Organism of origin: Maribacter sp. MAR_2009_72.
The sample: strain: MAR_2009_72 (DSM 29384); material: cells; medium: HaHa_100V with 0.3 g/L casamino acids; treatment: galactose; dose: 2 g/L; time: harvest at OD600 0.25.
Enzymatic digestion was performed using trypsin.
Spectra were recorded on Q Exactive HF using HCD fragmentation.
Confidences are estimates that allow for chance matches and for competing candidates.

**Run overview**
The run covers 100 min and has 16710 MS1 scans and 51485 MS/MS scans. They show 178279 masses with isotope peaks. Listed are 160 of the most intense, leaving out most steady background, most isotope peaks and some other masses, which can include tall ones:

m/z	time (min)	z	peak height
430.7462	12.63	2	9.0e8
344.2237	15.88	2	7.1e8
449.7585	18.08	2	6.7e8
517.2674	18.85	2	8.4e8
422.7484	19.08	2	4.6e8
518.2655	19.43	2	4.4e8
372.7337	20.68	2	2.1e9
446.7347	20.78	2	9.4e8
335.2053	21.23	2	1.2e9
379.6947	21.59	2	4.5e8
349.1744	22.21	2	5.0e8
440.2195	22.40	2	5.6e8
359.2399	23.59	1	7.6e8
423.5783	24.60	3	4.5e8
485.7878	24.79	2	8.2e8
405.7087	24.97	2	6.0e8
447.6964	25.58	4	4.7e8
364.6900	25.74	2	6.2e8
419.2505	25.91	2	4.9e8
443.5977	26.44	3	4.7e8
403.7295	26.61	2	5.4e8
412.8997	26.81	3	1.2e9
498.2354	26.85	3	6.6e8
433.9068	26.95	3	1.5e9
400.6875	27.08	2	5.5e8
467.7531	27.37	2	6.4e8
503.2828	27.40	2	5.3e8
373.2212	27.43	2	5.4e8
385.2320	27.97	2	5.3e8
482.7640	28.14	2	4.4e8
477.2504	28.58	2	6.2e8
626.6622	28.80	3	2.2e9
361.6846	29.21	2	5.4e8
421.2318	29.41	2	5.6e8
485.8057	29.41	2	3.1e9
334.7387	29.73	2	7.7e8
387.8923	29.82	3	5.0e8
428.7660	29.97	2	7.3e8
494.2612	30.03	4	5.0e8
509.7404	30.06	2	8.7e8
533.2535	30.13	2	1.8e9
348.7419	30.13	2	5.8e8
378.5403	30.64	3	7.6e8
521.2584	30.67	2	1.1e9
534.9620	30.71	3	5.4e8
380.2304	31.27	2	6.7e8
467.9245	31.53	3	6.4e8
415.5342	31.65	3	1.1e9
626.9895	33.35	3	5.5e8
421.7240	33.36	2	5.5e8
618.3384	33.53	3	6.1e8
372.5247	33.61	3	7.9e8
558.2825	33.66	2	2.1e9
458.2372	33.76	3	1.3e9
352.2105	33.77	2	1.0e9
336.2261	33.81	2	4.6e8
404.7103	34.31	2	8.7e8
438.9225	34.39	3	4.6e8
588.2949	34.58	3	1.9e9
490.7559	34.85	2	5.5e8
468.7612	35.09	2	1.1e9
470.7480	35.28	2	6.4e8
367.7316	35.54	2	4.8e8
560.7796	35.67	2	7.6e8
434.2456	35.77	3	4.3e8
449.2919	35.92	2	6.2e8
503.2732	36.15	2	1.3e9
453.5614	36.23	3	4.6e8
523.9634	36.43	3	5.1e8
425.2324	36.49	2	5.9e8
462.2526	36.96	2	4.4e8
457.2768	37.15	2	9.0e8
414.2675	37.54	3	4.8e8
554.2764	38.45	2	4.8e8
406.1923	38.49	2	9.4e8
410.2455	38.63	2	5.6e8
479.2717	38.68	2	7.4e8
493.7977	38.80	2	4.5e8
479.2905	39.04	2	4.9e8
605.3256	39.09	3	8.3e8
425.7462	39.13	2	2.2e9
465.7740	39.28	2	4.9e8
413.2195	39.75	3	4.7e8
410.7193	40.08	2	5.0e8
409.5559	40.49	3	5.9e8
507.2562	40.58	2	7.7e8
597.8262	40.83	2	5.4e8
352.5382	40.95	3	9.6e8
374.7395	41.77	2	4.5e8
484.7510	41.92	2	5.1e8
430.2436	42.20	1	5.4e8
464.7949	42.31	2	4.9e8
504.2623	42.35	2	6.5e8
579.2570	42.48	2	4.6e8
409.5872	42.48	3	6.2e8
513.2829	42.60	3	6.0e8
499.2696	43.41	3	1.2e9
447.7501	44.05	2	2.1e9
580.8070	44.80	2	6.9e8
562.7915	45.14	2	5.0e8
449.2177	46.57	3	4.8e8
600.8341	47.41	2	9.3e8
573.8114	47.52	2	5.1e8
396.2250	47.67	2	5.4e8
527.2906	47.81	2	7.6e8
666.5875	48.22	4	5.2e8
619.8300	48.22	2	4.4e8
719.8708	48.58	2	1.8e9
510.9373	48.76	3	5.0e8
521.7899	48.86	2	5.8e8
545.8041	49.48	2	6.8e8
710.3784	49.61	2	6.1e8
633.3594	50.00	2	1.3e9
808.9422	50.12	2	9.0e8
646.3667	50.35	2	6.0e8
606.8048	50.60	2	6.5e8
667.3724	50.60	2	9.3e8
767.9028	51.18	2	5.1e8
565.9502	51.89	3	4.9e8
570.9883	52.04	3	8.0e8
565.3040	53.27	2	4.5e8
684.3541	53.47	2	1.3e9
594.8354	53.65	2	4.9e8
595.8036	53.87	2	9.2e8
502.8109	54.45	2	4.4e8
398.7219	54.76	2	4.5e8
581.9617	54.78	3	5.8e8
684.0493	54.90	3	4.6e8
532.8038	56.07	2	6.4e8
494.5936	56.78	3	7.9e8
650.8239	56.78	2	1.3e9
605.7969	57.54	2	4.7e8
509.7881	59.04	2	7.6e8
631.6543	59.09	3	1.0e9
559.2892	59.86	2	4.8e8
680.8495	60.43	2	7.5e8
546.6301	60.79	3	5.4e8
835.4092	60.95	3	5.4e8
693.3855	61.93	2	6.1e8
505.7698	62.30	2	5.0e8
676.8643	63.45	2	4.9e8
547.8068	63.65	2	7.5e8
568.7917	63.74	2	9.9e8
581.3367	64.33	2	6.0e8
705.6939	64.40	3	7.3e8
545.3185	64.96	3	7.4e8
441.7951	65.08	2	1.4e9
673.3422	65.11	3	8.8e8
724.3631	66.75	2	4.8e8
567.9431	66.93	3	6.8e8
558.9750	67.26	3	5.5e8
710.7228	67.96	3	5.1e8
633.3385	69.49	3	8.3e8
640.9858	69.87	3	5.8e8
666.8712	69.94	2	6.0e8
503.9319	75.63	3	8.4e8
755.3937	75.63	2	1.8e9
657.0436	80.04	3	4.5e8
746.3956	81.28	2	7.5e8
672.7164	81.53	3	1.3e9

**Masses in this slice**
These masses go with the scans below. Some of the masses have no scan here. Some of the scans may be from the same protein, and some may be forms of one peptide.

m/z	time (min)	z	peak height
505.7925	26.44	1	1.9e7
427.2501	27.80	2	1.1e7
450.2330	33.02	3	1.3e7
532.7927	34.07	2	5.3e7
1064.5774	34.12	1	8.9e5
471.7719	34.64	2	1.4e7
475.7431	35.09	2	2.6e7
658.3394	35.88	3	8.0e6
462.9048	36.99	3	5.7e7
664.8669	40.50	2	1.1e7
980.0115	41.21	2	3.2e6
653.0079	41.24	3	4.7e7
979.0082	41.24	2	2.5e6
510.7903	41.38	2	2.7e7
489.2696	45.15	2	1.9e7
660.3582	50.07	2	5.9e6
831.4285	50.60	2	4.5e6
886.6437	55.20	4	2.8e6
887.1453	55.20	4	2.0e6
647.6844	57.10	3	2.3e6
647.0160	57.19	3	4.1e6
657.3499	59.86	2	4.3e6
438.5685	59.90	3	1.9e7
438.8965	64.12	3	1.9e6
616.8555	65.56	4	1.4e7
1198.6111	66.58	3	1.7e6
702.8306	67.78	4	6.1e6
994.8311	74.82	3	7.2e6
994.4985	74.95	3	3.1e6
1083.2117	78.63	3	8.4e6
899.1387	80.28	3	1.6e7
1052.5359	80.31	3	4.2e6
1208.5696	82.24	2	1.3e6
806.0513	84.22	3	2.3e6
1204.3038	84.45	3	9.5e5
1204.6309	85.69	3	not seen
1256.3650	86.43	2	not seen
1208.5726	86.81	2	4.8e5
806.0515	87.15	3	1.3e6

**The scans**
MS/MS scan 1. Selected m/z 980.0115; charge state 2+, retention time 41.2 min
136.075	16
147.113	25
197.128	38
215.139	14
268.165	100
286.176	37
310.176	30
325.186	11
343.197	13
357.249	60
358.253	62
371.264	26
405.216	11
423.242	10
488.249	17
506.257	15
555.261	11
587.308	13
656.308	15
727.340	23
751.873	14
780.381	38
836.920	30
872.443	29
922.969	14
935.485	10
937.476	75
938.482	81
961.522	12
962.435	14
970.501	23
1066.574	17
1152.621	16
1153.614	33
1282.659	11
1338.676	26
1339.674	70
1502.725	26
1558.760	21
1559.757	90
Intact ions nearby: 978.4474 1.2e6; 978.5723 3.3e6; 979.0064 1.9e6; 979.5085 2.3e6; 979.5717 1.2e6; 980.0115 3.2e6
Potential peptides: {"LTAIGYGESKPIATNMYK via the M+2 peak": 0.99}
From: OmpA family protein (SAMN05192540_0381, A0A1H4JIY3, Maribacter dokdonensis)
Ions assigned: y1 (147.113) | y2 (310.176) | y4 (555.261) | y5 (656.308) | y6 (727.340) | y8 (937.476) | y10 (1152.621) | y12 (1338.676) | y14 (1558.760) | b2 (215.139) | b3 (286.176) | b2-H2O (197.128) | b3-H2O (268.165) | prec-NH3++ (970.501) | internal TAIG (343.197) | internal AIGY (405.216) | immonium Y (136.075) | y8 M+1 (938.482) | y10 M+1 (1153.614) | y12 M+1 (1339.674) | y14 M+1 (1559.757)

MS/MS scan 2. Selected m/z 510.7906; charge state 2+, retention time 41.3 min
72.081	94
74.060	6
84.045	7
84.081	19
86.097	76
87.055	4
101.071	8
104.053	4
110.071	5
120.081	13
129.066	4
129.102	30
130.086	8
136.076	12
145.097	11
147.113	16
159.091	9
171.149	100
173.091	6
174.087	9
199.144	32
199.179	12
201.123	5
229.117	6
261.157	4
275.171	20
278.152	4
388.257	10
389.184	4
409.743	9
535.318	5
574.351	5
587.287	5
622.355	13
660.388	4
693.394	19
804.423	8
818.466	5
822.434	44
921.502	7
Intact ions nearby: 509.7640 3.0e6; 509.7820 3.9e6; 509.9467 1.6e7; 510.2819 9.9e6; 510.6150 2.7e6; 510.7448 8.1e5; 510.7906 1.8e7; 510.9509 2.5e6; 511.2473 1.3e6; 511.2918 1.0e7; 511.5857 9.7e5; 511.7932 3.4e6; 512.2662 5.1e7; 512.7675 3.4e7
Potential peptides: {"VVEASFLGAK": 0.99}
Ions assigned: y1 (147.113) | y3 (275.171) | y4 (388.257) | y5 (535.318) | y6 (622.355) | y7 (693.394) | y8 (822.434) | y9 (921.502) | b2 (199.144) | y1-H2O (129.102) | y1-NH3 (130.086) | y2-NH3 (201.123) | y8-H2O (804.423) | a2 (171.149) | internal GA-CO (101.071) | internal GA (129.066) | internal VE (229.117) | internal FL (261.157) | immonium V (72.081) | immonium E-H2O (84.045) | immonium K-NH3 (84.081) | immonium L/I (86.097) | immonium F (120.081)

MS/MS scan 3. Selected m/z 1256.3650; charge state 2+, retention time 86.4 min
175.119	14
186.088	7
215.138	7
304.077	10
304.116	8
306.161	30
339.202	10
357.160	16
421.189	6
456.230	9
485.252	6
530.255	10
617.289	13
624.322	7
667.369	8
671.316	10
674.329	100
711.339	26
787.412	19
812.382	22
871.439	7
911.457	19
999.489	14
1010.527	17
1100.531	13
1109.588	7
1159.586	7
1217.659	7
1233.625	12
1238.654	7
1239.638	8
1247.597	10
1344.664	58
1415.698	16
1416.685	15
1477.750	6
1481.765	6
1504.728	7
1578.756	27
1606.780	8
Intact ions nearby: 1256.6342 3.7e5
Potential peptides: unknown

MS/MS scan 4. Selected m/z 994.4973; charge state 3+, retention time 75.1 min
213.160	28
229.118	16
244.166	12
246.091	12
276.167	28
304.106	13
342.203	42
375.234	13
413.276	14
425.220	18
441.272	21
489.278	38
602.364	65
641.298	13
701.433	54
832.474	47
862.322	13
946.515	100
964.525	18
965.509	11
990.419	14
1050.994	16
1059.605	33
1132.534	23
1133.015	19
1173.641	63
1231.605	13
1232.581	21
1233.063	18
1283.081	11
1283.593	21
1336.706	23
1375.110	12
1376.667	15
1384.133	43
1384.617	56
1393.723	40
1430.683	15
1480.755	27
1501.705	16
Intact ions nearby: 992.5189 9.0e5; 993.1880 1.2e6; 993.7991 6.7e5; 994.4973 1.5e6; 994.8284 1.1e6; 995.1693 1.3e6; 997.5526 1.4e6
Potential peptides: {"LDLVKPTFNDDGDASGYNLNMVLNVTR": 0.99}
Ions assigned: y2 (276.167) | y3 (375.234) | y4 (489.278) | y5 (602.364) | y6 (701.433) | y7 (832.474) | y8 (946.515) | y9 (1059.605) | y10 (1173.641) | y11 (1336.706) | y12 (1393.723) | y13 (1480.755) | b2 (229.118) | b3 (342.203) | b4 (441.272) | b13 (1430.683) | b14 (1501.705) | a4 (413.276) | internal LV (213.160) | internal NM (246.091)

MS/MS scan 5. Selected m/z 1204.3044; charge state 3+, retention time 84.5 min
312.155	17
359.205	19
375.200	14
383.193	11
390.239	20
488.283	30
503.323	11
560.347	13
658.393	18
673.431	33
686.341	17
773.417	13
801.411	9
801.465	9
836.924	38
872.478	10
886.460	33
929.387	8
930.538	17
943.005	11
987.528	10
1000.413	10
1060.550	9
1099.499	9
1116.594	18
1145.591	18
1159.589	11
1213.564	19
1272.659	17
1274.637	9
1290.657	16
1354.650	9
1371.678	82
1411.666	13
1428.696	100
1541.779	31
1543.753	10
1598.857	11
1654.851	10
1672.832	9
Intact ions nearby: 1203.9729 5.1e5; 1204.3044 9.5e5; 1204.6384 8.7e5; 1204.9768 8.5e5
Potential peptides: {"LLYIGIQEGESSPVDAVLAIIGPEGTDVDAVLNNK via the M+1 peak": 0.99}
Ions assigned: y3 (375.200) | y4 (488.283) | y6 (658.393) | y7 (773.417) | y8 (872.478) | y9 (987.528) | y11 (1145.591) | y12 (1274.637) | y13 (1371.678) | y13++ (686.341) | y14 (1428.696) | y15 (1541.779) | y16 (1654.851) | b3 (390.239) | b4 (503.323) | b5 (560.347) | b6 (673.431) | b8 (930.538) | b10 (1116.594) | b12 (1290.657) | b16 (1672.832) | y13-NH3 (1354.650) | y14-NH3 (1411.666) | b12-H2O (1272.659) | internal PVD (312.155) | internal PVDA (383.193)

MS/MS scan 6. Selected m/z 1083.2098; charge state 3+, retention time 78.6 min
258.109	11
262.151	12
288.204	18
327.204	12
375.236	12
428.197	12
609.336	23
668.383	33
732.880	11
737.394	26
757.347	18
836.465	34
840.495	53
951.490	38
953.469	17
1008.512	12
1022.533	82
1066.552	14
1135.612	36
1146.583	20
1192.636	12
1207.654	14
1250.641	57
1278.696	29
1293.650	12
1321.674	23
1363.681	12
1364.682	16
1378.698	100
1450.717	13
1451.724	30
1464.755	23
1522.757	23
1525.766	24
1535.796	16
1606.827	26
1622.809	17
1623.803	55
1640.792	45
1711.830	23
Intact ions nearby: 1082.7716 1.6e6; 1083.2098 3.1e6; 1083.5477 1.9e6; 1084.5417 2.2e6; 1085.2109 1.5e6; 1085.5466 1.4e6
Potential peptides: no peptide assigned

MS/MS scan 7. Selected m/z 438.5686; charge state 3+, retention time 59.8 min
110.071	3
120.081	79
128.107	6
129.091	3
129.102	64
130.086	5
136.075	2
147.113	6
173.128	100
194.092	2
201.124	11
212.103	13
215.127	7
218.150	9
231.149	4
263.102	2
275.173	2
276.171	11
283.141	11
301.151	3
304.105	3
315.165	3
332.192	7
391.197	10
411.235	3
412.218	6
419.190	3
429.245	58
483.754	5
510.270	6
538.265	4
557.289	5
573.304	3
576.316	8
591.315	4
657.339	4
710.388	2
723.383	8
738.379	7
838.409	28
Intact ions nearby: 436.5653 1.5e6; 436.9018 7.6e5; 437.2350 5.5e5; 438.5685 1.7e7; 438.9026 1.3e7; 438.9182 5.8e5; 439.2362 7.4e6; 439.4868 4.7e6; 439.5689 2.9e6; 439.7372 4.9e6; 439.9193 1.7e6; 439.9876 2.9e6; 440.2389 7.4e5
Potential peptides: {"SIFKDFFPNAK": 0.99}
Ions assigned: y1 (147.113) | y2 (218.150) | y3 (332.192) | y4 (429.245) | y4++ (215.127) | y5 (576.316) | y6 (723.383) | y7 (838.409) | y8++ (483.754) | y9++ (557.289) | b2 (201.124) | b5 (591.315) | b6 (738.379) | y1-H2O (129.102) | y1-NH3 (130.086) | y3-NH3 (315.165) | y4-H2O (411.235) | y4-NH3 (412.218) | b5-H2O (573.304) | a2 (173.128) | a6 (710.388) | internal PN (212.103) | internal DF (263.102) | internal FK (276.171) | internal PNA (283.141) | internal FKD (391.197) | internal FKDF (538.265) | immonium F (120.081)

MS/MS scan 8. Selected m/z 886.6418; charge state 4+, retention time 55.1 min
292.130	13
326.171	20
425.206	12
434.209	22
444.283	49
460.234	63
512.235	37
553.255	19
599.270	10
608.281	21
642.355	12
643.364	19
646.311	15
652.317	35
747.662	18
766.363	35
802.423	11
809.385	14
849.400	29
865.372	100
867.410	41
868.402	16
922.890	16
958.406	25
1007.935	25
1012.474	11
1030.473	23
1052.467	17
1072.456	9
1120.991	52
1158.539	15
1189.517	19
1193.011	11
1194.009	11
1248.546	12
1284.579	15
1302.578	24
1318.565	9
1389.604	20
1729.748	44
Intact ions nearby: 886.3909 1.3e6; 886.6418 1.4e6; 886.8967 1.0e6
Potential peptides: {"HTQWVNTYQGSPEVADPQDAEHNEYWPMGR via the M+1 peak": 0.99}
Ions assigned: y4 (460.234) | y5 (646.311) | y6 (809.385) | y8 (1052.467) | y9 (1189.517) | y10 (1318.565) | y11 (1389.604) | y14 (1729.748) | y14++ (865.372) | y15++ (922.890) | y16++ (958.406) | y17++ (1007.935) | y18++ (1072.456) | y19++ (1120.991) | y19+++ (747.662) | y21++ (1193.011) | b4 (553.255) | b5 (652.317) | b6 (766.363) | b7 (867.410) | b7++ (434.209) | b8 (1030.473) | b9 (1158.539) | b10++ (608.281) | b11 (1302.578) | y22-NH3++ (1248.546) | b7-H2O (849.400) | b7-H2O++ (425.206) | b8-H2O (1012.474) | b10-H2O++ (599.270) | b11-H2O (1284.579) | internal YQ (292.130) | internal PEV (326.171) | internal PEVAD (512.235)

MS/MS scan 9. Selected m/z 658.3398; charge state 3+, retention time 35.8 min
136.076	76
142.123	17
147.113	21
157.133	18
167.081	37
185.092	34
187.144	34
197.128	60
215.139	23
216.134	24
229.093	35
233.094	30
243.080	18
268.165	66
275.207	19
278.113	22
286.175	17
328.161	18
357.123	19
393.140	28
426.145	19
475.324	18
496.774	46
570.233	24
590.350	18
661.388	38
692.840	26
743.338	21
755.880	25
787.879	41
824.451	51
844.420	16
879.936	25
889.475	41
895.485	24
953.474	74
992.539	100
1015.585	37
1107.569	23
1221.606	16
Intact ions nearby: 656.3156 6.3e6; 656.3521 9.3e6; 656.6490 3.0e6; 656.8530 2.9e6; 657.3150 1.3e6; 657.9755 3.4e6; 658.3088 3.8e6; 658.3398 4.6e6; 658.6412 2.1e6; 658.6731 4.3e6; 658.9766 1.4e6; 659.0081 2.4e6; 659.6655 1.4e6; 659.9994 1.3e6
Potential peptides: {"LTAIGYGESKPIATNM(ox)YK": 0.90}
From: OmpA family protein (SAMN05192540_0381, A0A1H4JIY3, Maribacter dokdonensis)
Ions assigned: y1 (147.113) | y6 (743.338) | y8 (953.474) | y14++ (787.879) | y15++ (844.420) | y16++ (879.936) | b2 (215.139) | b3 (286.175) | y8-CH4SO (889.475) | y14-CH4SO++ (755.880) | b2-H2O (197.128) | b3-H2O (268.165) | a2 (187.144) | internal GYG (278.113) | immonium Y (136.076)
Likely co-fragmented peptide: EMNNVYNDPAYADTVKK, 3+, precursor 657.97. Ions: y2 (275.207) | y4 (475.324) | y5 (590.350) | y6 (661.388) | y7 (824.451) | y8 (895.485) | y9 (992.539) | y10 (1107.569) | y11 (1221.606)

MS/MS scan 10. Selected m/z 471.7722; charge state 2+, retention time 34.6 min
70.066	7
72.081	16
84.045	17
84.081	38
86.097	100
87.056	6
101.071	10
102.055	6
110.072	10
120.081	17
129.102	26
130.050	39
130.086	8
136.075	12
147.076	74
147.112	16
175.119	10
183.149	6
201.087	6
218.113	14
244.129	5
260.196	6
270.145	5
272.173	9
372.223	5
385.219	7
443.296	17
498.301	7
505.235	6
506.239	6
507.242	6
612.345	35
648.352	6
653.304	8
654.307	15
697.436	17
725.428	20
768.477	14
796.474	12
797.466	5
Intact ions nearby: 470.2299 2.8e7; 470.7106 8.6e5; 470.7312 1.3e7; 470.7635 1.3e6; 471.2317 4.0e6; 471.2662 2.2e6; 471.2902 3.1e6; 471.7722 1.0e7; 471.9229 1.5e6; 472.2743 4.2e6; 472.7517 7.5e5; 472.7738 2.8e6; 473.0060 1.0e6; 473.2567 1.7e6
Potential peptides: {"RVEINLAQ": 0.99}
From: OmpA family protein (SAMN05192540_0381, A0A1H4JIY3, Maribacter dokdonensis)
Ions assigned: y1 (147.076) | y2 (218.113) | b3 (385.219) | b4 (498.301) | b5 (612.345) | b6 (725.428) | b7 (796.474) | y1-NH3 (130.050) | y2-NH3 (201.087) | a6 (697.436) | a7 (768.477) | immonium V (72.081) | immonium E-H2O (84.045) | immonium L/I (86.097) | immonium N (87.056) | immonium Q (101.071) | immonium E (102.055)

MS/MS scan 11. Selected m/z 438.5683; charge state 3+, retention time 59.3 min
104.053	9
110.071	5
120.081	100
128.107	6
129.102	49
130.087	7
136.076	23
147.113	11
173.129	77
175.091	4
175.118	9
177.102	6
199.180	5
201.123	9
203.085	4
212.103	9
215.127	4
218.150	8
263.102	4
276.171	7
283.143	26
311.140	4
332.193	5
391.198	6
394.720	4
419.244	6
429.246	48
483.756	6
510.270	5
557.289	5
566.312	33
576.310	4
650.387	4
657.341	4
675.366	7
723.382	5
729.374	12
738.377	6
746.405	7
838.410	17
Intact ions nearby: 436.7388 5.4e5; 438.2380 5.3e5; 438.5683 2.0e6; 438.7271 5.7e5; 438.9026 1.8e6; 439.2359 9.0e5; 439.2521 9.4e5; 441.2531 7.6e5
The same precursor as scan 7. Shared peaks include scan 7's y3, y4, y4++, y5, y6, y7, y8++ and y9++.
Potential peptides: {"SIFKDFFPNAK": 0.99}
Ions assigned: y1 (147.113) | y2 (218.150) | y3 (332.193) | y4 (429.246) | y4++ (215.127) | y5 (576.310) | y6 (723.382) | y7 (838.410) | y8++ (483.756) | y9++ (557.289) | b2 (201.123) | b6 (738.377) | y1-H2O (129.102) | y1-NH3 (130.087) | a2 (173.129) | internal PN (212.103) | internal DF (263.102) | internal FK (276.171) | internal FKD (391.198) | immonium F (120.081)

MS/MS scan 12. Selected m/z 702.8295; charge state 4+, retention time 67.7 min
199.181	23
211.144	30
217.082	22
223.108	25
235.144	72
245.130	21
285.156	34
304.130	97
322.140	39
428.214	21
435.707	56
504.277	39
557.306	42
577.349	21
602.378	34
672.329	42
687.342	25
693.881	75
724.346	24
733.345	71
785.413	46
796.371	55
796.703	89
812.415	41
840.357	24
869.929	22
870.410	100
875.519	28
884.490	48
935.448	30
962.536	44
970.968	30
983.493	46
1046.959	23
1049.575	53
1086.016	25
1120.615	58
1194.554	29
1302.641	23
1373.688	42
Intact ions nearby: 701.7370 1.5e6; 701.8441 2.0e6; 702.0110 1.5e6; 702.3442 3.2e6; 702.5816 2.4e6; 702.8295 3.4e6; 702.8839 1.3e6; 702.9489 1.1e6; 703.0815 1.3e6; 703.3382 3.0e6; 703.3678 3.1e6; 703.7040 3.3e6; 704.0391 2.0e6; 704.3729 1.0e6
Potential peptides: {"ASYVSETEAMDHIAGYVLHNDISER via the M+1 peak": 0.99}
Ions assigned: y4 (504.277) | y6 (733.345) | y7 (870.410) | y7++ (435.707) | y8 (983.493) | y11 (1302.641) | y12 (1373.688) | y12++ (687.342) | y14++ (812.415) | y15++ (869.929) | y16++ (935.448) | y17++ (970.968) | y19++ (1086.016) | y19+++ (724.346) | y21+++ (796.371) | b3 (322.140) | b3-H2O (304.130) | internal SE (217.082) | y21+++ M+1 (796.703)

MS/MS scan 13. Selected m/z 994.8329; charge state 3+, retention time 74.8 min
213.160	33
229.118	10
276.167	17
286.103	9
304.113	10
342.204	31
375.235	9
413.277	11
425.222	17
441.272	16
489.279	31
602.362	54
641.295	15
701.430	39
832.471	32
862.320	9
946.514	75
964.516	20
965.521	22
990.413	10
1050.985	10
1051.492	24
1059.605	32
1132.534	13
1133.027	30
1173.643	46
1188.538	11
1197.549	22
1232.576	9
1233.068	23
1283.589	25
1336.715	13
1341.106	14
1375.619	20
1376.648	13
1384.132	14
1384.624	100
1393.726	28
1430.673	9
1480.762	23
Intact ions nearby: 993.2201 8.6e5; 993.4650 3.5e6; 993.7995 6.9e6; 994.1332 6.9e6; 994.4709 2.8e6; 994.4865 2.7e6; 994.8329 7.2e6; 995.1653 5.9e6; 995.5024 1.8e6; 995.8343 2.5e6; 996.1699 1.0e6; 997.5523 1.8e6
Potential peptides: {"LDLVKPTFNDDGDASGYNLNMVLNVTR via the M+1 peak": 0.99}
Ions assigned: y2 (276.167) | y3 (375.235) | y4 (489.279) | y5 (602.362) | y6 (701.430) | y7 (832.471) | y8 (946.514) | y9 (1059.605) | y10 (1173.643) | y11 (1336.715) | y12 (1393.726) | y13 (1480.762) | b2 (229.118) | b3 (342.204) | b4 (441.272) | b13 (1430.673) | a4 (413.277) | internal LV (213.160)

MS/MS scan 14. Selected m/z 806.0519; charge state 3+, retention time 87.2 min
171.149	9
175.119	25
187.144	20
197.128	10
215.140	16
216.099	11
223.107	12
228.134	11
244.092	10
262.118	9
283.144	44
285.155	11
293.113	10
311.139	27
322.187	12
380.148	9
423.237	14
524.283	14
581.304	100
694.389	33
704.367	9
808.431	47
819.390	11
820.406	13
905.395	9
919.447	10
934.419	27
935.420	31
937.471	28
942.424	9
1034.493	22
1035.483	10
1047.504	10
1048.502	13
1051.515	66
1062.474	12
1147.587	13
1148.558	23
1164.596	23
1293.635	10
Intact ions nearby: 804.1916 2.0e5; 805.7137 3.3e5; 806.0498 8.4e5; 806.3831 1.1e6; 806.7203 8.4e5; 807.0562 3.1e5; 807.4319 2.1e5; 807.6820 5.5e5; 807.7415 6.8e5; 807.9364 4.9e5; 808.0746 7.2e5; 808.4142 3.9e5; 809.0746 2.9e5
Potential peptides: {"FYFNTSLSYEINENLGTTFR": 0.99}
Ions assigned: y1 (175.119) | y2 (322.187) | y3 (423.237) | y4 (524.283) | y5 (581.304) | y6 (694.389) | y7 (808.431) | y8 (937.471) | y9 (1051.515) | y10 (1164.596) | y11 (1293.635) | b2 (311.139) | y9-NH3 (1034.493) | y14-NH3++ (820.406) | a2 (283.144) | internal NT (216.099) | internal IN (228.134) | internal NE (244.092) | internal FN (262.118) | internal NLG (285.155) | internal YE (293.113)

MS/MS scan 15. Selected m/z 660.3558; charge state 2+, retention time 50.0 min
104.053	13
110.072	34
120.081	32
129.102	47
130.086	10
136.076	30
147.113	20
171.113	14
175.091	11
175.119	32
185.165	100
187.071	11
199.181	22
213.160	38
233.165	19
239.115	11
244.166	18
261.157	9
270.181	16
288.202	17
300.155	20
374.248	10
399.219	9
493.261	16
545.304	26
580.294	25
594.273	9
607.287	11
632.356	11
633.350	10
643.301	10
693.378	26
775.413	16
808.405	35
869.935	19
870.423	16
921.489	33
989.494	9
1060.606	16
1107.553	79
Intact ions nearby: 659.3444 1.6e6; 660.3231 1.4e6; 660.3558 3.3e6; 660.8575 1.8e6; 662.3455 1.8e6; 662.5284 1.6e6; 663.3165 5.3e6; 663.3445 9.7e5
Potential peptides: {"VLGELDLSGTSTK": 0.99}
Ions assigned: y1 (147.113) | y5 (493.261) | y6 (580.294) | y7 (693.378) | y8 (808.405) | y9 (921.489) | y11 (1107.553) | b2 (213.160) | b3 (270.181) | y1-H2O (129.102) | y1-NH3 (130.086) | a2 (185.165) | internal LG (171.113) | internal GE (187.071) | internal LGE (300.155)

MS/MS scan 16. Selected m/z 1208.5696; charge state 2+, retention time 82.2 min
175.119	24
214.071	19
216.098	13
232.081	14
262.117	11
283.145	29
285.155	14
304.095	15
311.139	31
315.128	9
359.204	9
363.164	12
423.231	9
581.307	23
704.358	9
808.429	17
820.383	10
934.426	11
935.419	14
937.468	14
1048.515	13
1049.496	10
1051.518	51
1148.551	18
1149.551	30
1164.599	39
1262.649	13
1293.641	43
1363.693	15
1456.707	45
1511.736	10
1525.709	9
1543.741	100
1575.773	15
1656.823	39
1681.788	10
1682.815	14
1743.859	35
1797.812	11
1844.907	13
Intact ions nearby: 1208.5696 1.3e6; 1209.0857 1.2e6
Same neutral mass as scan 14, in a different charge state, but 5 min earlier. Shared peaks include that scan's y1, y3, y5, y7, y8, y9, y10 and y11.
Potential peptides: {"FYFNTSLSYEINENLGTTFR": 0.90}
Ions assigned: y1 (175.119) | y3 (423.231) | y5 (581.307) | y7 (808.429) | y8 (937.468) | y9 (1051.518) | y10 (1164.599) | y11 (1293.641) | y12 (1456.707) | y13 (1543.741) | y14 (1656.823) | y15 (1743.859) | y16 (1844.907) | b2 (311.139) | y13-H2O (1525.709) | a2 (283.145) | internal NT (216.098) | internal FN (262.117) | internal NLG (285.155) | internal FNT (363.164)

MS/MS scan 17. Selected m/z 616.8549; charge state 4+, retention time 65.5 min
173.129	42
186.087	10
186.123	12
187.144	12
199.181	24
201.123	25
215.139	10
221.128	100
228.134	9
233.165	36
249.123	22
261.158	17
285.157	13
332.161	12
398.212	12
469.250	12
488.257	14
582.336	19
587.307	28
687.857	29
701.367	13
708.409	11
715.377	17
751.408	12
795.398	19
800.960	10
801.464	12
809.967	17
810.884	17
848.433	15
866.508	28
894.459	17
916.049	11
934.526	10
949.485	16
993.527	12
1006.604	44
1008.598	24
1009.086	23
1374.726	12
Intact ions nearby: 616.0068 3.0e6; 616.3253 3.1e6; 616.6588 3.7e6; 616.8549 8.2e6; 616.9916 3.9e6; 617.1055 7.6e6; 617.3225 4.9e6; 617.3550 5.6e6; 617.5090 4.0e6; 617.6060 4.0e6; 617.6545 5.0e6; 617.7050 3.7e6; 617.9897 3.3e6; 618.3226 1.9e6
Potential peptides: {"TFTVANVIEQVQKPTLILAHNK": 0.90}
Ions assigned: y2 (261.158) | y3 (398.212) | y4 (469.250) | y5 (582.336) | y9 (1006.604) | y14++ (809.967) | y15++ (866.508) | y16++ (916.049) | y18++ (1008.598) | b2 (249.123) | y14-H2O++ (800.960) | y14-NH3++ (801.464) | b3-H2O (332.161) | b7-H2O (715.377) | a2 (221.128) | internal TV-CO (173.129) | internal AN (186.087) | internal TL-CO (187.144) | internal TV (201.123) | internal TL (215.139) | internal QV (228.134) | internal VAN (285.157)

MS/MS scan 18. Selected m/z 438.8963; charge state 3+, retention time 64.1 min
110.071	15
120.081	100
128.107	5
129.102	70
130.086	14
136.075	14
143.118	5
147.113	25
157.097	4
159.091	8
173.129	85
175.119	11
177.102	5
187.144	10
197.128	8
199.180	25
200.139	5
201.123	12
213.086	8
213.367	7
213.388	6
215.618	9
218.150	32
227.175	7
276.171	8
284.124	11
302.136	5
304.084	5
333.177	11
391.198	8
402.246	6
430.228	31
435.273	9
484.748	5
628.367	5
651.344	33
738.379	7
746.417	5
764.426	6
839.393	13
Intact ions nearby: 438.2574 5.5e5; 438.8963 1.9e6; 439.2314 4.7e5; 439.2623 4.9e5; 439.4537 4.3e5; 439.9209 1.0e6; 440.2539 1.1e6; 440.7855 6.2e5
Compared with scan 7, this peptide measures about 0.98 Da heavier. Recurring here: scan 7's b2, b6, y1 and y2. Shifted by that mass, divided by the ion's charge: that scan's y3 to 333.177, y4 to 430.228, y4++ to 215.618, y7 to 839.393.
Potential peptides: {"SIFKDFFPN(deam)AK": 0.99}
Ions assigned: y1 (147.113) | y2 (218.150) | y3 (333.177) | y4 (430.228) | y4++ (215.618) | y7 (839.393) | b2 (201.123) | b6 (738.379) | y1-H2O (129.102) | y1-NH3 (130.086) | y2-H2O (200.139) | a2 (173.129) | internal PN(deam) (213.086) | internal FK (276.171) | internal PN(deam)A (284.124) | internal FKD (391.198) | immonium F (120.081)

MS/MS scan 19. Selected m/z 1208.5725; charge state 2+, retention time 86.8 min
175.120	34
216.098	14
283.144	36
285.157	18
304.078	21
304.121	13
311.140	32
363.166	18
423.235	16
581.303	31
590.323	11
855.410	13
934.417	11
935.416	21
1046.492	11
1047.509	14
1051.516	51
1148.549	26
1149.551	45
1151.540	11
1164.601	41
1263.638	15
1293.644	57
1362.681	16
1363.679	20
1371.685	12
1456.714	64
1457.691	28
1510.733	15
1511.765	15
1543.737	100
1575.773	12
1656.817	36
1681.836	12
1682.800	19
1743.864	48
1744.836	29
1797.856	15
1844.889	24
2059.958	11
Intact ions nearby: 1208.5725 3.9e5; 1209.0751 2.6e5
Same neutral mass as scan 14, in a different charge state and at about the same time. Recurring here: scan 14's b2, y1, y3, y5, y9, y10 and y11.
Potential peptides: {"FYFNTSLSYEINENLGTTFR": 0.99}
Ions assigned: y1 (175.120) | y3 (423.235) | y5 (581.303) | y9 (1051.516) | y10 (1164.601) | y11 (1293.644) | y12 (1456.714) | y13 (1543.737) | y14 (1656.817) | y15 (1743.864) | y16 (1844.889) | b2 (311.140) | b7-H2O (855.410) | a2 (283.144) | internal NT (216.098) | internal NLG (285.157) | internal FNT (363.166)

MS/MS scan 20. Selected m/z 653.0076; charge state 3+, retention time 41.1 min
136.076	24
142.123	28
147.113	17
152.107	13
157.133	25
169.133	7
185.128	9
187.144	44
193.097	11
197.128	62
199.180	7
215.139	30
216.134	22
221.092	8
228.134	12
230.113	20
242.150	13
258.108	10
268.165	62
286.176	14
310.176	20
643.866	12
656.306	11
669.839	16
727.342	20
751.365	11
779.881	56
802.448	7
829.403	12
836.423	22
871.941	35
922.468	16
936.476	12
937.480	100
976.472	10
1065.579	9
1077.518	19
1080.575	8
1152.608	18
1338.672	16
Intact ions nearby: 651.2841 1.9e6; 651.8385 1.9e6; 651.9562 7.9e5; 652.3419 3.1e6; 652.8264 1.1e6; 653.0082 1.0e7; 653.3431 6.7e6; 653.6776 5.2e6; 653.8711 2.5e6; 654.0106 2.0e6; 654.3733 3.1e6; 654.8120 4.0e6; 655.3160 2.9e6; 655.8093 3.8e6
Compared with scan 9, the neutral mass is about 16.00 Da lighter. The peaks in common include scan 9's b2, b3 and y1. Shifted by that mass, divided by the ion's charge: scan 9's y6 to 727.342, y8 to 937.480, y14++ to 779.881, y15++ to 836.423, y16++ to 871.941.
Potential peptides: {"LTAIGYGESKPIATNMYK": 0.99}
From: OmpA family protein (SAMN05192540_0381, A0A1H4JIY3, Maribacter dokdonensis)
Ions assigned: y1 (147.113) | y2 (310.176) | y5 (656.306) | y6 (727.342) | y8 (937.480) | y9 (1065.579) | y10 (1152.608) | y12 (1338.672) | y12++ (669.839) | y13++ (751.365) | y14++ (779.881) | y15++ (836.423) | y16++ (871.941) | y17++ (922.468) | b2 (215.139) | b3 (286.176) | b2-H2O (197.128) | b3-H2O (268.165) | a2 (187.144) | internal AI-CO (157.133) | internal AI (185.128) | internal GY-CO (193.097) | internal SK (216.134) | internal GY (221.092) | internal AIG (242.150) | immonium Y (136.076)

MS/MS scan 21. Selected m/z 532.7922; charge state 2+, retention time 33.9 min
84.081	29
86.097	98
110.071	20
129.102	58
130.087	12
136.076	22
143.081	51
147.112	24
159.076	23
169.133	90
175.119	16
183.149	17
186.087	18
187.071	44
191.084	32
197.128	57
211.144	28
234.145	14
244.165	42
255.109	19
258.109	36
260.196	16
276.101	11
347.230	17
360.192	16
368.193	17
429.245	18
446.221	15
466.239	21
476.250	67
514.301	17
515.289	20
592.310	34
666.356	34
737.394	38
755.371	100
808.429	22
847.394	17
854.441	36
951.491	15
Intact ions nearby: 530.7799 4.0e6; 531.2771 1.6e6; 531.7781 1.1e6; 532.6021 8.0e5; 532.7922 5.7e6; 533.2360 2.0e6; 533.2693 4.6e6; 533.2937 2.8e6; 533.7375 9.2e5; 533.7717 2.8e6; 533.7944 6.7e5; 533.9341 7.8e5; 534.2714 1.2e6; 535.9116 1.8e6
Potential peptides: {"IPVYYGQPK": 0.99}
From: OmpA family protein (SAMN05192540_0381, A0A1H4JIY3, Maribacter dokdonensis)
Ions assigned: y1 (147.112) | y2 (244.165) | y4 (429.245) | y5 (592.310) | y6 (755.371) | y7 (854.441) | y8 (951.491) | y8++ (476.250) | b2 (211.144) | y1-H2O (129.102) | y1-NH3 (130.087) | a2 (183.149) | internal PV-CO (169.133) | internal GQ (186.087) | internal PV (197.128) | internal PVY (360.192) | immonium K-NH3 (84.081) | immonium L/I (86.097) | immonium Y (136.076)
Likely co-fragmented peptide: DAAAASIYGAR, 2+, precursor 533.27. Ions: y1 (175.119) | b2 (187.071) | b3 (258.109) | y4 (466.239) | y6 (666.356) | y7 (737.394) | y8 (808.429)

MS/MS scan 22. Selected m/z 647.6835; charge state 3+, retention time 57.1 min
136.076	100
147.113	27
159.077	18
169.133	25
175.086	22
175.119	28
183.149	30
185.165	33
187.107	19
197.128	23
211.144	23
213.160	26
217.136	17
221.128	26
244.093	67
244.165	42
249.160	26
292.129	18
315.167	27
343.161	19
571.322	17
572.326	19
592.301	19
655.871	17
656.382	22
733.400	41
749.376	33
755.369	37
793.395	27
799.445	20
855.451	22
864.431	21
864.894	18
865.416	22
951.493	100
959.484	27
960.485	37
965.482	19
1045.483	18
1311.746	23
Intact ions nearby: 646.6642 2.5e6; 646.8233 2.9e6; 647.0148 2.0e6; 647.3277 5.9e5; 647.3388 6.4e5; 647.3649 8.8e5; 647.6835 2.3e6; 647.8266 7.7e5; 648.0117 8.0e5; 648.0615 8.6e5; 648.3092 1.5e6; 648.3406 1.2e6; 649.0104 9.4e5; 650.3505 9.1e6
Potential peptides: {"GADVYAGLKIPVYYGQPK via the M+2 peak": 0.90}
From: OmpA family protein (SAMN05192540_0381, A0A1H4JIY3, Maribacter dokdonensis)
Ions assigned: y1 (147.113) | y2 (244.165) | y6 (755.369) | y8 (951.493) | b3 (244.093) | b4 (343.161) | a4 (315.167) | internal YAG (292.129) | immonium Y (136.076)

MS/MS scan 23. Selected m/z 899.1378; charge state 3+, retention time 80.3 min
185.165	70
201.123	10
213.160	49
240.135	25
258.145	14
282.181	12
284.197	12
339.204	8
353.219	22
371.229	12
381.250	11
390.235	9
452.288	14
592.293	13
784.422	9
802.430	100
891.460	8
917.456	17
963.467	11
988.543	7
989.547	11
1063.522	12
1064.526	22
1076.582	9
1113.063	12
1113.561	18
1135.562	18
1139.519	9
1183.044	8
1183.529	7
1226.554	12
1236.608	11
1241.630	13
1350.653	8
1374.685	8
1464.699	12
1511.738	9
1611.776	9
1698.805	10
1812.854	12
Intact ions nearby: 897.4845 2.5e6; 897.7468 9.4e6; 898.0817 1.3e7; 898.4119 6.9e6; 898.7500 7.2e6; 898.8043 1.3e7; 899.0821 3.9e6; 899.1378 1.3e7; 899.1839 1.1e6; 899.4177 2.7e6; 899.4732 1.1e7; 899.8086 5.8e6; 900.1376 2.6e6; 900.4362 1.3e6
Potential peptides: {"LVASVVSILNSFNNTAFDPLSDKDK via the M+1 peak": 0.99}
Ions assigned: y3 (390.235) | y5 (592.293) | y7 (802.430) | y8 (917.456) | y9 (1064.526) | y10 (1135.562) | y11 (1236.608) | y12 (1350.653) | y13 (1464.699) | y14 (1611.776) | y15 (1698.805) | y16 (1812.854) | y17++ (963.467) | y19++ (1063.522) | y20++ (1113.063) | y23++ (1241.630) | b2 (213.160) | b3 (284.197) | b4 (371.229) | y7-H2O (784.422) | b4-H2O (353.219) | b5-H2O (452.288) | a2 (185.165) | internal SI (201.123) | internal VAS-H2O (240.135) | internal VAS (258.145) | y20++ M+1 (1113.561)

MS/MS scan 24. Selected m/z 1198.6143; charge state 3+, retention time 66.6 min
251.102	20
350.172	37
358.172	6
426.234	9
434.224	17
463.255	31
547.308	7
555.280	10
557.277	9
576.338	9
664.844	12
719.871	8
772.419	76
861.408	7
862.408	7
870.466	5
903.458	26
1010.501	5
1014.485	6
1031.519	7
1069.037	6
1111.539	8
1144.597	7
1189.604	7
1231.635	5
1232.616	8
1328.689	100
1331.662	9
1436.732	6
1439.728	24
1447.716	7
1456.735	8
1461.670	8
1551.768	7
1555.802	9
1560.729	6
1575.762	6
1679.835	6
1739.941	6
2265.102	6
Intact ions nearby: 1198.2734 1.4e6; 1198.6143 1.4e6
Potential peptides: {"SYVLINN(deam)GKGEFIDQTQQVQPSLQMPGAITDAK via the M+2 peak": 0.75, "SYVLIN(deam)NGKGEFIDQTQQVQPSLQMPGAITDAK via the M+2 peak": 0.15}
Ions assigned under the best match: y4 (434.224) | y5 (547.308) | y8 (772.419) | y9 (903.458) | y10 (1031.519) | y11 (1144.597) | y12 (1231.635) | y13 (1328.689) | y13++ (664.844) | y14 (1456.735) | y15 (1555.802) | b2 (251.102) | b3 (350.172) | b4 (463.255) | b5 (576.338) | b13 (1436.732) | b14 (1551.768) | b15 (1679.835) | y10-NH3 (1014.485) | y14-NH3 (1439.728) | y14-H2O++ (719.871) | internal QTQ (358.172) | internal QPSL (426.234) | internal PGAITD (555.280) | internal PSLQM (557.277)

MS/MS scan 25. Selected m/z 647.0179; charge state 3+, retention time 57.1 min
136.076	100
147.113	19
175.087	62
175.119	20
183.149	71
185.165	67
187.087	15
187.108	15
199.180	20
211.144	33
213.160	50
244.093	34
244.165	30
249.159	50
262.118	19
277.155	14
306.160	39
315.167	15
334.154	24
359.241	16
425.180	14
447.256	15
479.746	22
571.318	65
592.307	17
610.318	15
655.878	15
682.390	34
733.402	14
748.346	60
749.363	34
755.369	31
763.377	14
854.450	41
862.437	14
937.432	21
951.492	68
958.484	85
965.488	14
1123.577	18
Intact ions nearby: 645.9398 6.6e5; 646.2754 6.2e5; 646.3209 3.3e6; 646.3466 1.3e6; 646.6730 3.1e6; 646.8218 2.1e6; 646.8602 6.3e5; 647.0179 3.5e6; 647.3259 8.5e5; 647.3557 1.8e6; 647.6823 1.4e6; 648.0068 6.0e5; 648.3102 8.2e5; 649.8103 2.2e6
Against scan 21, the neutral mass is about 874.46 Da heavier. Recurring here: scan 21's y1, y2, y5, y6 and y8.
Potential peptides: {"GADVYAGLKIPVYYGQPK": 0.90}
From: OmpA family protein (SAMN05192540_0381, A0A1H4JIY3, Maribacter dokdonensis)
Ions assigned: y1 (147.113) | y2 (244.165) | y5 (592.307) | y6 (755.369) | y8 (951.492) | b3 (244.093) | immonium Y (136.076)

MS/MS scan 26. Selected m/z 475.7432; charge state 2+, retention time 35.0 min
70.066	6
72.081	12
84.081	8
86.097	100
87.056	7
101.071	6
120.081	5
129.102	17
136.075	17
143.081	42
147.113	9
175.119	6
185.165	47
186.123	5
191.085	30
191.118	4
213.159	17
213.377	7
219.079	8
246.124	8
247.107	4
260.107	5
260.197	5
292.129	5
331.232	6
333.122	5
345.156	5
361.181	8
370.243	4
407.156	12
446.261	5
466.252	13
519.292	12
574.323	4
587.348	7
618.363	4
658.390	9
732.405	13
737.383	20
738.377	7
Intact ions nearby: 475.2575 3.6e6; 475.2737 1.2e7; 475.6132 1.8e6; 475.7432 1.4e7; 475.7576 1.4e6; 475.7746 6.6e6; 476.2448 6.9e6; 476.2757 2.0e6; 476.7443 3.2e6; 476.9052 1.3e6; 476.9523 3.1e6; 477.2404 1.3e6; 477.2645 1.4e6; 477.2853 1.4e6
Potential peptides: {"SMNVMQIK": 0.99}
Ions assigned: y1 (147.113) | y2 (260.197) | y4 (519.292) | y5 (618.363) | y6 (732.405) | b2 (219.079) | b3 (333.122) | y1-H2O (129.102) | y3-H2O (370.243) | a2 (191.085) | internal MNV (345.156) | immonium V (72.081) | immonium K-NH3 (84.081) | immonium L/I (86.097) | immonium N (87.056) | immonium Q (101.071)
Likely co-fragmented peptide: IVYQDLAK, 2+, precursor 475.27. Ions: b2 (213.159) | y3 (331.232) | y4 (446.261) | y5 (574.323) | y6 (737.383)

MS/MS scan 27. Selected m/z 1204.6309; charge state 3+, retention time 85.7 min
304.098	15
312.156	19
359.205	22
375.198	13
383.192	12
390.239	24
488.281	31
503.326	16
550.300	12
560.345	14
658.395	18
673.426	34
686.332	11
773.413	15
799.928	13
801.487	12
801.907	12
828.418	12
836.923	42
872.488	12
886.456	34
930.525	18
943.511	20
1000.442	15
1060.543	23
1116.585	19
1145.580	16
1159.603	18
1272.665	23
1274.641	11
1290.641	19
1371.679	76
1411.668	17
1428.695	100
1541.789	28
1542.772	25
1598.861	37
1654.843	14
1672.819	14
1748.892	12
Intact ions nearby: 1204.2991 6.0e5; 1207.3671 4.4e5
Potential peptides: {"LLYIGIQEGESSPVDAVLAIIGPEGTDVDAVLNNK via the M+2 peak": 0.99}
Ions assigned: y3 (375.198) | y4 (488.281) | y6 (658.395) | y7 (773.413) | y8 (872.488) | y11 (1145.580) | y12 (1274.641) | y13 (1371.679) | y13++ (686.332) | y14 (1428.695) | y15 (1541.789) | y16 (1654.843) | y34++ (1748.892) | b3 (390.239) | b4 (503.326) | b5 (560.345) | b6 (673.426) | b7 (801.487) | b8 (930.525) | b10 (1116.585) | b12 (1290.641) | b16 (1672.819) | y14-NH3 (1411.668) | b12-H2O (1272.665) | internal PVD (312.156) | internal PVDA (383.192)

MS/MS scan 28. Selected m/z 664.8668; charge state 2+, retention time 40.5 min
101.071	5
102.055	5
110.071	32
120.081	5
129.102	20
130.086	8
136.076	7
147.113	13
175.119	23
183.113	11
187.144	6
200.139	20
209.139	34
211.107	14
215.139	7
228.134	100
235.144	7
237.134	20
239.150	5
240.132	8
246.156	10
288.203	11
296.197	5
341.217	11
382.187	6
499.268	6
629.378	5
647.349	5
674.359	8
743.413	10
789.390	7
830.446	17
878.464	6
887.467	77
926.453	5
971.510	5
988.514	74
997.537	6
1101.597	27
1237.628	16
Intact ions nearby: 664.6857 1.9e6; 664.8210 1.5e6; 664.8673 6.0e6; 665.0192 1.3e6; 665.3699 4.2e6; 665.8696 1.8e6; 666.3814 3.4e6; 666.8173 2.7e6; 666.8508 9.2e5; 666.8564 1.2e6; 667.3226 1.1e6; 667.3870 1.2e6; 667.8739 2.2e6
Potential peptides: {"LNLTGSNNNIIR": 0.99}
Ions assigned: y1 (175.119) | y2 (288.203) | y6 (743.413) | y7 (830.446) | y8 (887.467) | y9 (988.514) | y10 (1101.597) | b2 (228.134) | b3 (341.217) | b2-NH3 (211.107) | a2 (200.139) | internal LT-CO (187.144) | internal LT (215.139)
Likely co-fragmented peptide: HVYVQKPLTHDIWEAR, 3+, precursor 664.68. Ions: b2 (237.134) | y2 (246.156) | b4 (499.268) | y5 (674.359) | y6 (789.390) | y10 (1237.628)

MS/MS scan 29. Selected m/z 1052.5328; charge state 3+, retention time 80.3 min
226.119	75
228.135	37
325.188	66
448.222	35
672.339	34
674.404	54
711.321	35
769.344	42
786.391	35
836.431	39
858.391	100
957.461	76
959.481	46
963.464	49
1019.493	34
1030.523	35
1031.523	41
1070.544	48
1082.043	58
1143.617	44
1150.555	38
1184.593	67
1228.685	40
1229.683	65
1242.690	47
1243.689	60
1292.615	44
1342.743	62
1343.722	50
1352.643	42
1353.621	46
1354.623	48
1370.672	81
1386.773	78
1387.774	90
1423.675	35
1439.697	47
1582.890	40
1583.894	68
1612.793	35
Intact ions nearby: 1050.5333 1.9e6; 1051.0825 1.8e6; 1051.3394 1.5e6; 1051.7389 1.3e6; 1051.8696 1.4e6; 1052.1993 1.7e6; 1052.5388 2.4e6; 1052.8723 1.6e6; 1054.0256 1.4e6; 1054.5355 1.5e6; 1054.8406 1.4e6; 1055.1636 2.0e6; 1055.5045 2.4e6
Potential peptides: {"VPGASLVNQDHPQVVEIWNLVFMQYNR via the M+2 peak": 0.70, "VPGASLVN(deam)QDHPQVVEIWNLVFMQYNR via the M+1 peak": 0.10}
Ions assigned under the best match: y5 (711.321) | y6 (858.391) | y7 (957.461) | y8 (1070.544) | y9 (1184.593) | y10 (1370.672) | y12 (1612.793) | b4 (325.188) | b13++ (672.339) | internal PGA (226.119)

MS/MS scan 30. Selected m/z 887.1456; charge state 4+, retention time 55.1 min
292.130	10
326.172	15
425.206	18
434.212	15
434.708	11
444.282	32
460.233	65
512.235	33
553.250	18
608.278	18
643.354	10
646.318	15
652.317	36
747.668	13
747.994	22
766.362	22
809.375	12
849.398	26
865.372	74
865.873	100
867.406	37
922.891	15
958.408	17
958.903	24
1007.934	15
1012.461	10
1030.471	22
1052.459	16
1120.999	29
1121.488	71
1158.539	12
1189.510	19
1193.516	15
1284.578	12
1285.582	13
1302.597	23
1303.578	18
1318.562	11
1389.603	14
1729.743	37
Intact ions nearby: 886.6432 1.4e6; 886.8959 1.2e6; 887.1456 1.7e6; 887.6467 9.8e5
Potential peptides: {"HTQWVNTYQGSPEVADPQDAEHNEYWPMGR via the M+3 peak": 0.99}
Ions assigned: y4 (460.233) | y5 (646.318) | y6 (809.375) | y8 (1052.459) | y9 (1189.510) | y10 (1318.562) | y11 (1389.603) | y14 (1729.743) | y14++ (865.372) | y15++ (922.891) | y16++ (958.408) | y17++ (1007.934) | y19++ (1120.999) | y19+++ (747.668) | b4 (553.250) | b5 (652.317) | b6 (766.362) | b7 (867.406) | b7++ (434.212) | b8 (1030.471) | b9 (1158.539) | b10++ (608.278) | b11 (1302.597) | b7-H2O (849.398) | b7-H2O++ (425.206) | b8-H2O (1012.461) | b11-H2O (1284.578) | b11-NH3 (1285.582) | internal YQ (292.130) | internal PEV (326.172) | internal PEVAD (512.235) | y14++ M+1 (865.873) | y16++ M+1 (958.903)

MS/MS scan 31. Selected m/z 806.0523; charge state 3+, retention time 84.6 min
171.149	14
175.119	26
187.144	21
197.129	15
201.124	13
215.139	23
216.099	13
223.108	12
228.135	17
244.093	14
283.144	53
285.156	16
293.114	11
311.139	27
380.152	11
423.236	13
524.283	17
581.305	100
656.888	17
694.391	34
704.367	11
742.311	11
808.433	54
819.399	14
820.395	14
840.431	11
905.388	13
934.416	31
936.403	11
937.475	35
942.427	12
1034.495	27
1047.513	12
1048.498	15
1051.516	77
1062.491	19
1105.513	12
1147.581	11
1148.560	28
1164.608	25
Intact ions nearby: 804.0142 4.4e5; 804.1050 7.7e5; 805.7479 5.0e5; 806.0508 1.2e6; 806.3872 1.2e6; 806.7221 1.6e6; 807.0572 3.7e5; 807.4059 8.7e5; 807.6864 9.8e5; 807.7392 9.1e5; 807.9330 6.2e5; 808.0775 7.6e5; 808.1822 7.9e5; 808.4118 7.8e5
Same precursor as scan 14, but 3 min earlier. Recurring here: scan 14's y3, y4, y5, y6, y7, y8, y9 and y10.
Potential peptides: {"FYFNTSLSYEINENLGTTFR": 0.99}
Ions assigned: y1 (175.119) | y3 (423.236) | y4 (524.283) | y5 (581.305) | y6 (694.391) | y7 (808.433) | y8 (937.475) | y9 (1051.516) | y10 (1164.608) | b2 (311.139) | y9-NH3 (1034.495) | y10-NH3 (1147.581) | y14-NH3++ (820.395) | a2 (283.144) | internal SL (201.124) | internal NT (216.099) | internal IN (228.135) | internal NE (244.093) | internal NLG (285.156) | internal YE (293.114)

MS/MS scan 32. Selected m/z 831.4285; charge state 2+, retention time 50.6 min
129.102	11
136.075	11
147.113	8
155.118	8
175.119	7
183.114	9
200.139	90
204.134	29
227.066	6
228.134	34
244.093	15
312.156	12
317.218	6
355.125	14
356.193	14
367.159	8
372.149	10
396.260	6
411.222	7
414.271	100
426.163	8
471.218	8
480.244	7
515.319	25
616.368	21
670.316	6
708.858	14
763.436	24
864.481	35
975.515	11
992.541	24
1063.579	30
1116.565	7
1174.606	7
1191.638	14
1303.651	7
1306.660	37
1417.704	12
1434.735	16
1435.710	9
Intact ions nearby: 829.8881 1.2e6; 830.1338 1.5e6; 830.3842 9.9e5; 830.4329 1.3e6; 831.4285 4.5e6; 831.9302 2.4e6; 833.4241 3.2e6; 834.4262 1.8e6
Potential peptides: {"NIQDQAQTFTTPLGK": 0.99}
Ions assigned: y1 (147.113) | y2 (204.134) | y3 (317.218) | y4 (414.271) | y5 (515.319) | y6 (616.368) | y7 (763.436) | y8 (864.481) | y9 (992.541) | y10 (1063.579) | y11 (1191.638) | y12 (1306.660) | y13 (1434.735) | b2 (228.134) | b3 (356.193) | b4 (471.218) | b6 (670.316) | y1-H2O (129.102) | y4-H2O (396.260) | y9-NH3 (975.515) | y11-NH3 (1174.606) | y13-NH3 (1417.704) | y13-H2O++ (708.858) | a2 (200.139) | internal QD (244.093) | internal QDQ (372.149)

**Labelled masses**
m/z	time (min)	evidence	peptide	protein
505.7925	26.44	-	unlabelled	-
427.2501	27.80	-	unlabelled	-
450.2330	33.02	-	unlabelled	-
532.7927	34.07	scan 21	IPVYYGQPK	OmpA family protein (A0A1H4JIY3)
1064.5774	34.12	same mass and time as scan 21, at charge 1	IPVYYGQPK	OmpA family protein (A0A1H4JIY3)
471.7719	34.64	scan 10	RVEINLAQ	OmpA family protein (A0A1H4JIY3)
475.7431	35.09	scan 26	SMNVMQIK	-
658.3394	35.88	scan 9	LTAIGYGESKPIATNM(ox)YK	OmpA family protein (A0A1H4JIY3)
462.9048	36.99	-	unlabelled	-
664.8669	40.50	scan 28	LNLTGSNNNIIR	-
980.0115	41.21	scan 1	LTAIGYGESKPIATNMYK via the M+2 peak	OmpA family protein (A0A1H4JIY3)
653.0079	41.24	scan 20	LTAIGYGESKPIATNMYK	OmpA family protein (A0A1H4JIY3)
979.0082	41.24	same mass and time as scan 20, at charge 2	LTAIGYGESKPIATNMYK	OmpA family protein (A0A1H4JIY3)
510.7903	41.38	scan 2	VVEASFLGAK	-
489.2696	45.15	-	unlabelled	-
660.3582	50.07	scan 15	VLGELDLSGTSTK	-
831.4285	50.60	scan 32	NIQDQAQTFTTPLGK	-
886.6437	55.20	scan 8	HTQWVNTYQGSPEVADPQDAEHNEYWPMGR via the M+1 peak	-
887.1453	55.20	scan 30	HTQWVNTYQGSPEVADPQDAEHNEYWPMGR via the M+3 peak	-
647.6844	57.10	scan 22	GADVYAGLKIPVYYGQPK via the M+2 peak	OmpA family protein (A0A1H4JIY3)
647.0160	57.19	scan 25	GADVYAGLKIPVYYGQPK	OmpA family protein (A0A1H4JIY3)
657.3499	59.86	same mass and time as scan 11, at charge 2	SIFKDFFPNAK	-
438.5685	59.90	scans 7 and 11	SIFKDFFPNAK	-
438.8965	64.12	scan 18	SIFKDFFPN(deam)AK	-
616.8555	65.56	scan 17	TFTVANVIEQVQKPTLILAHNK	-
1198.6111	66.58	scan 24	SYVLINN(deam)GKGEFIDQTQQVQPSLQMPGAITDAK via the M+2 peak (uncertain)	-
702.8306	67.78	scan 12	ASYVSETEAMDHIAGYVLHNDISER via the M+1 peak	-
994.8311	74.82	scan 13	LDLVKPTFNDDGDASGYNLNMVLNVTR via the M+1 peak	-
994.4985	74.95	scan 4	LDLVKPTFNDDGDASGYNLNMVLNVTR	-
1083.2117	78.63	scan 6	unlabelled	-
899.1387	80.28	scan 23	LVASVVSILNSFNNTAFDPLSDKDK via the M+1 peak	-
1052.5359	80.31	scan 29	VPGASLVNQDHPQVVEIWNLVFMQYNR via the M+2 peak (uncertain)	-
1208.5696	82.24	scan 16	FYFNTSLSYEINENLGTTFR	-
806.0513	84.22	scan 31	FYFNTSLSYEINENLGTTFR	-
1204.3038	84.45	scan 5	LLYIGIQEGESSPVDAVLAIIGPEGTDVDAVLNNK via the M+1 peak	-
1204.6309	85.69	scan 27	LLYIGIQEGESSPVDAVLAIIGPEGTDVDAVLNNK via the M+2 peak	-
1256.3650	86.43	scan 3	unlabelled	-
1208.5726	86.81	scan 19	FYFNTSLSYEINENLGTTFR	-
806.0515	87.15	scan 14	FYFNTSLSYEINENLGTTFR	-

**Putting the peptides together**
- Scans 1, 9, 10, 20, 21, 22 and 25: 4 peptides of OmpA family protein (SAMN05192540_0381, A0A1H4JIY3, Maribacter dokdonensis). These scans cover residues 433-450, 655-672 and 680-687 of its 687 residues.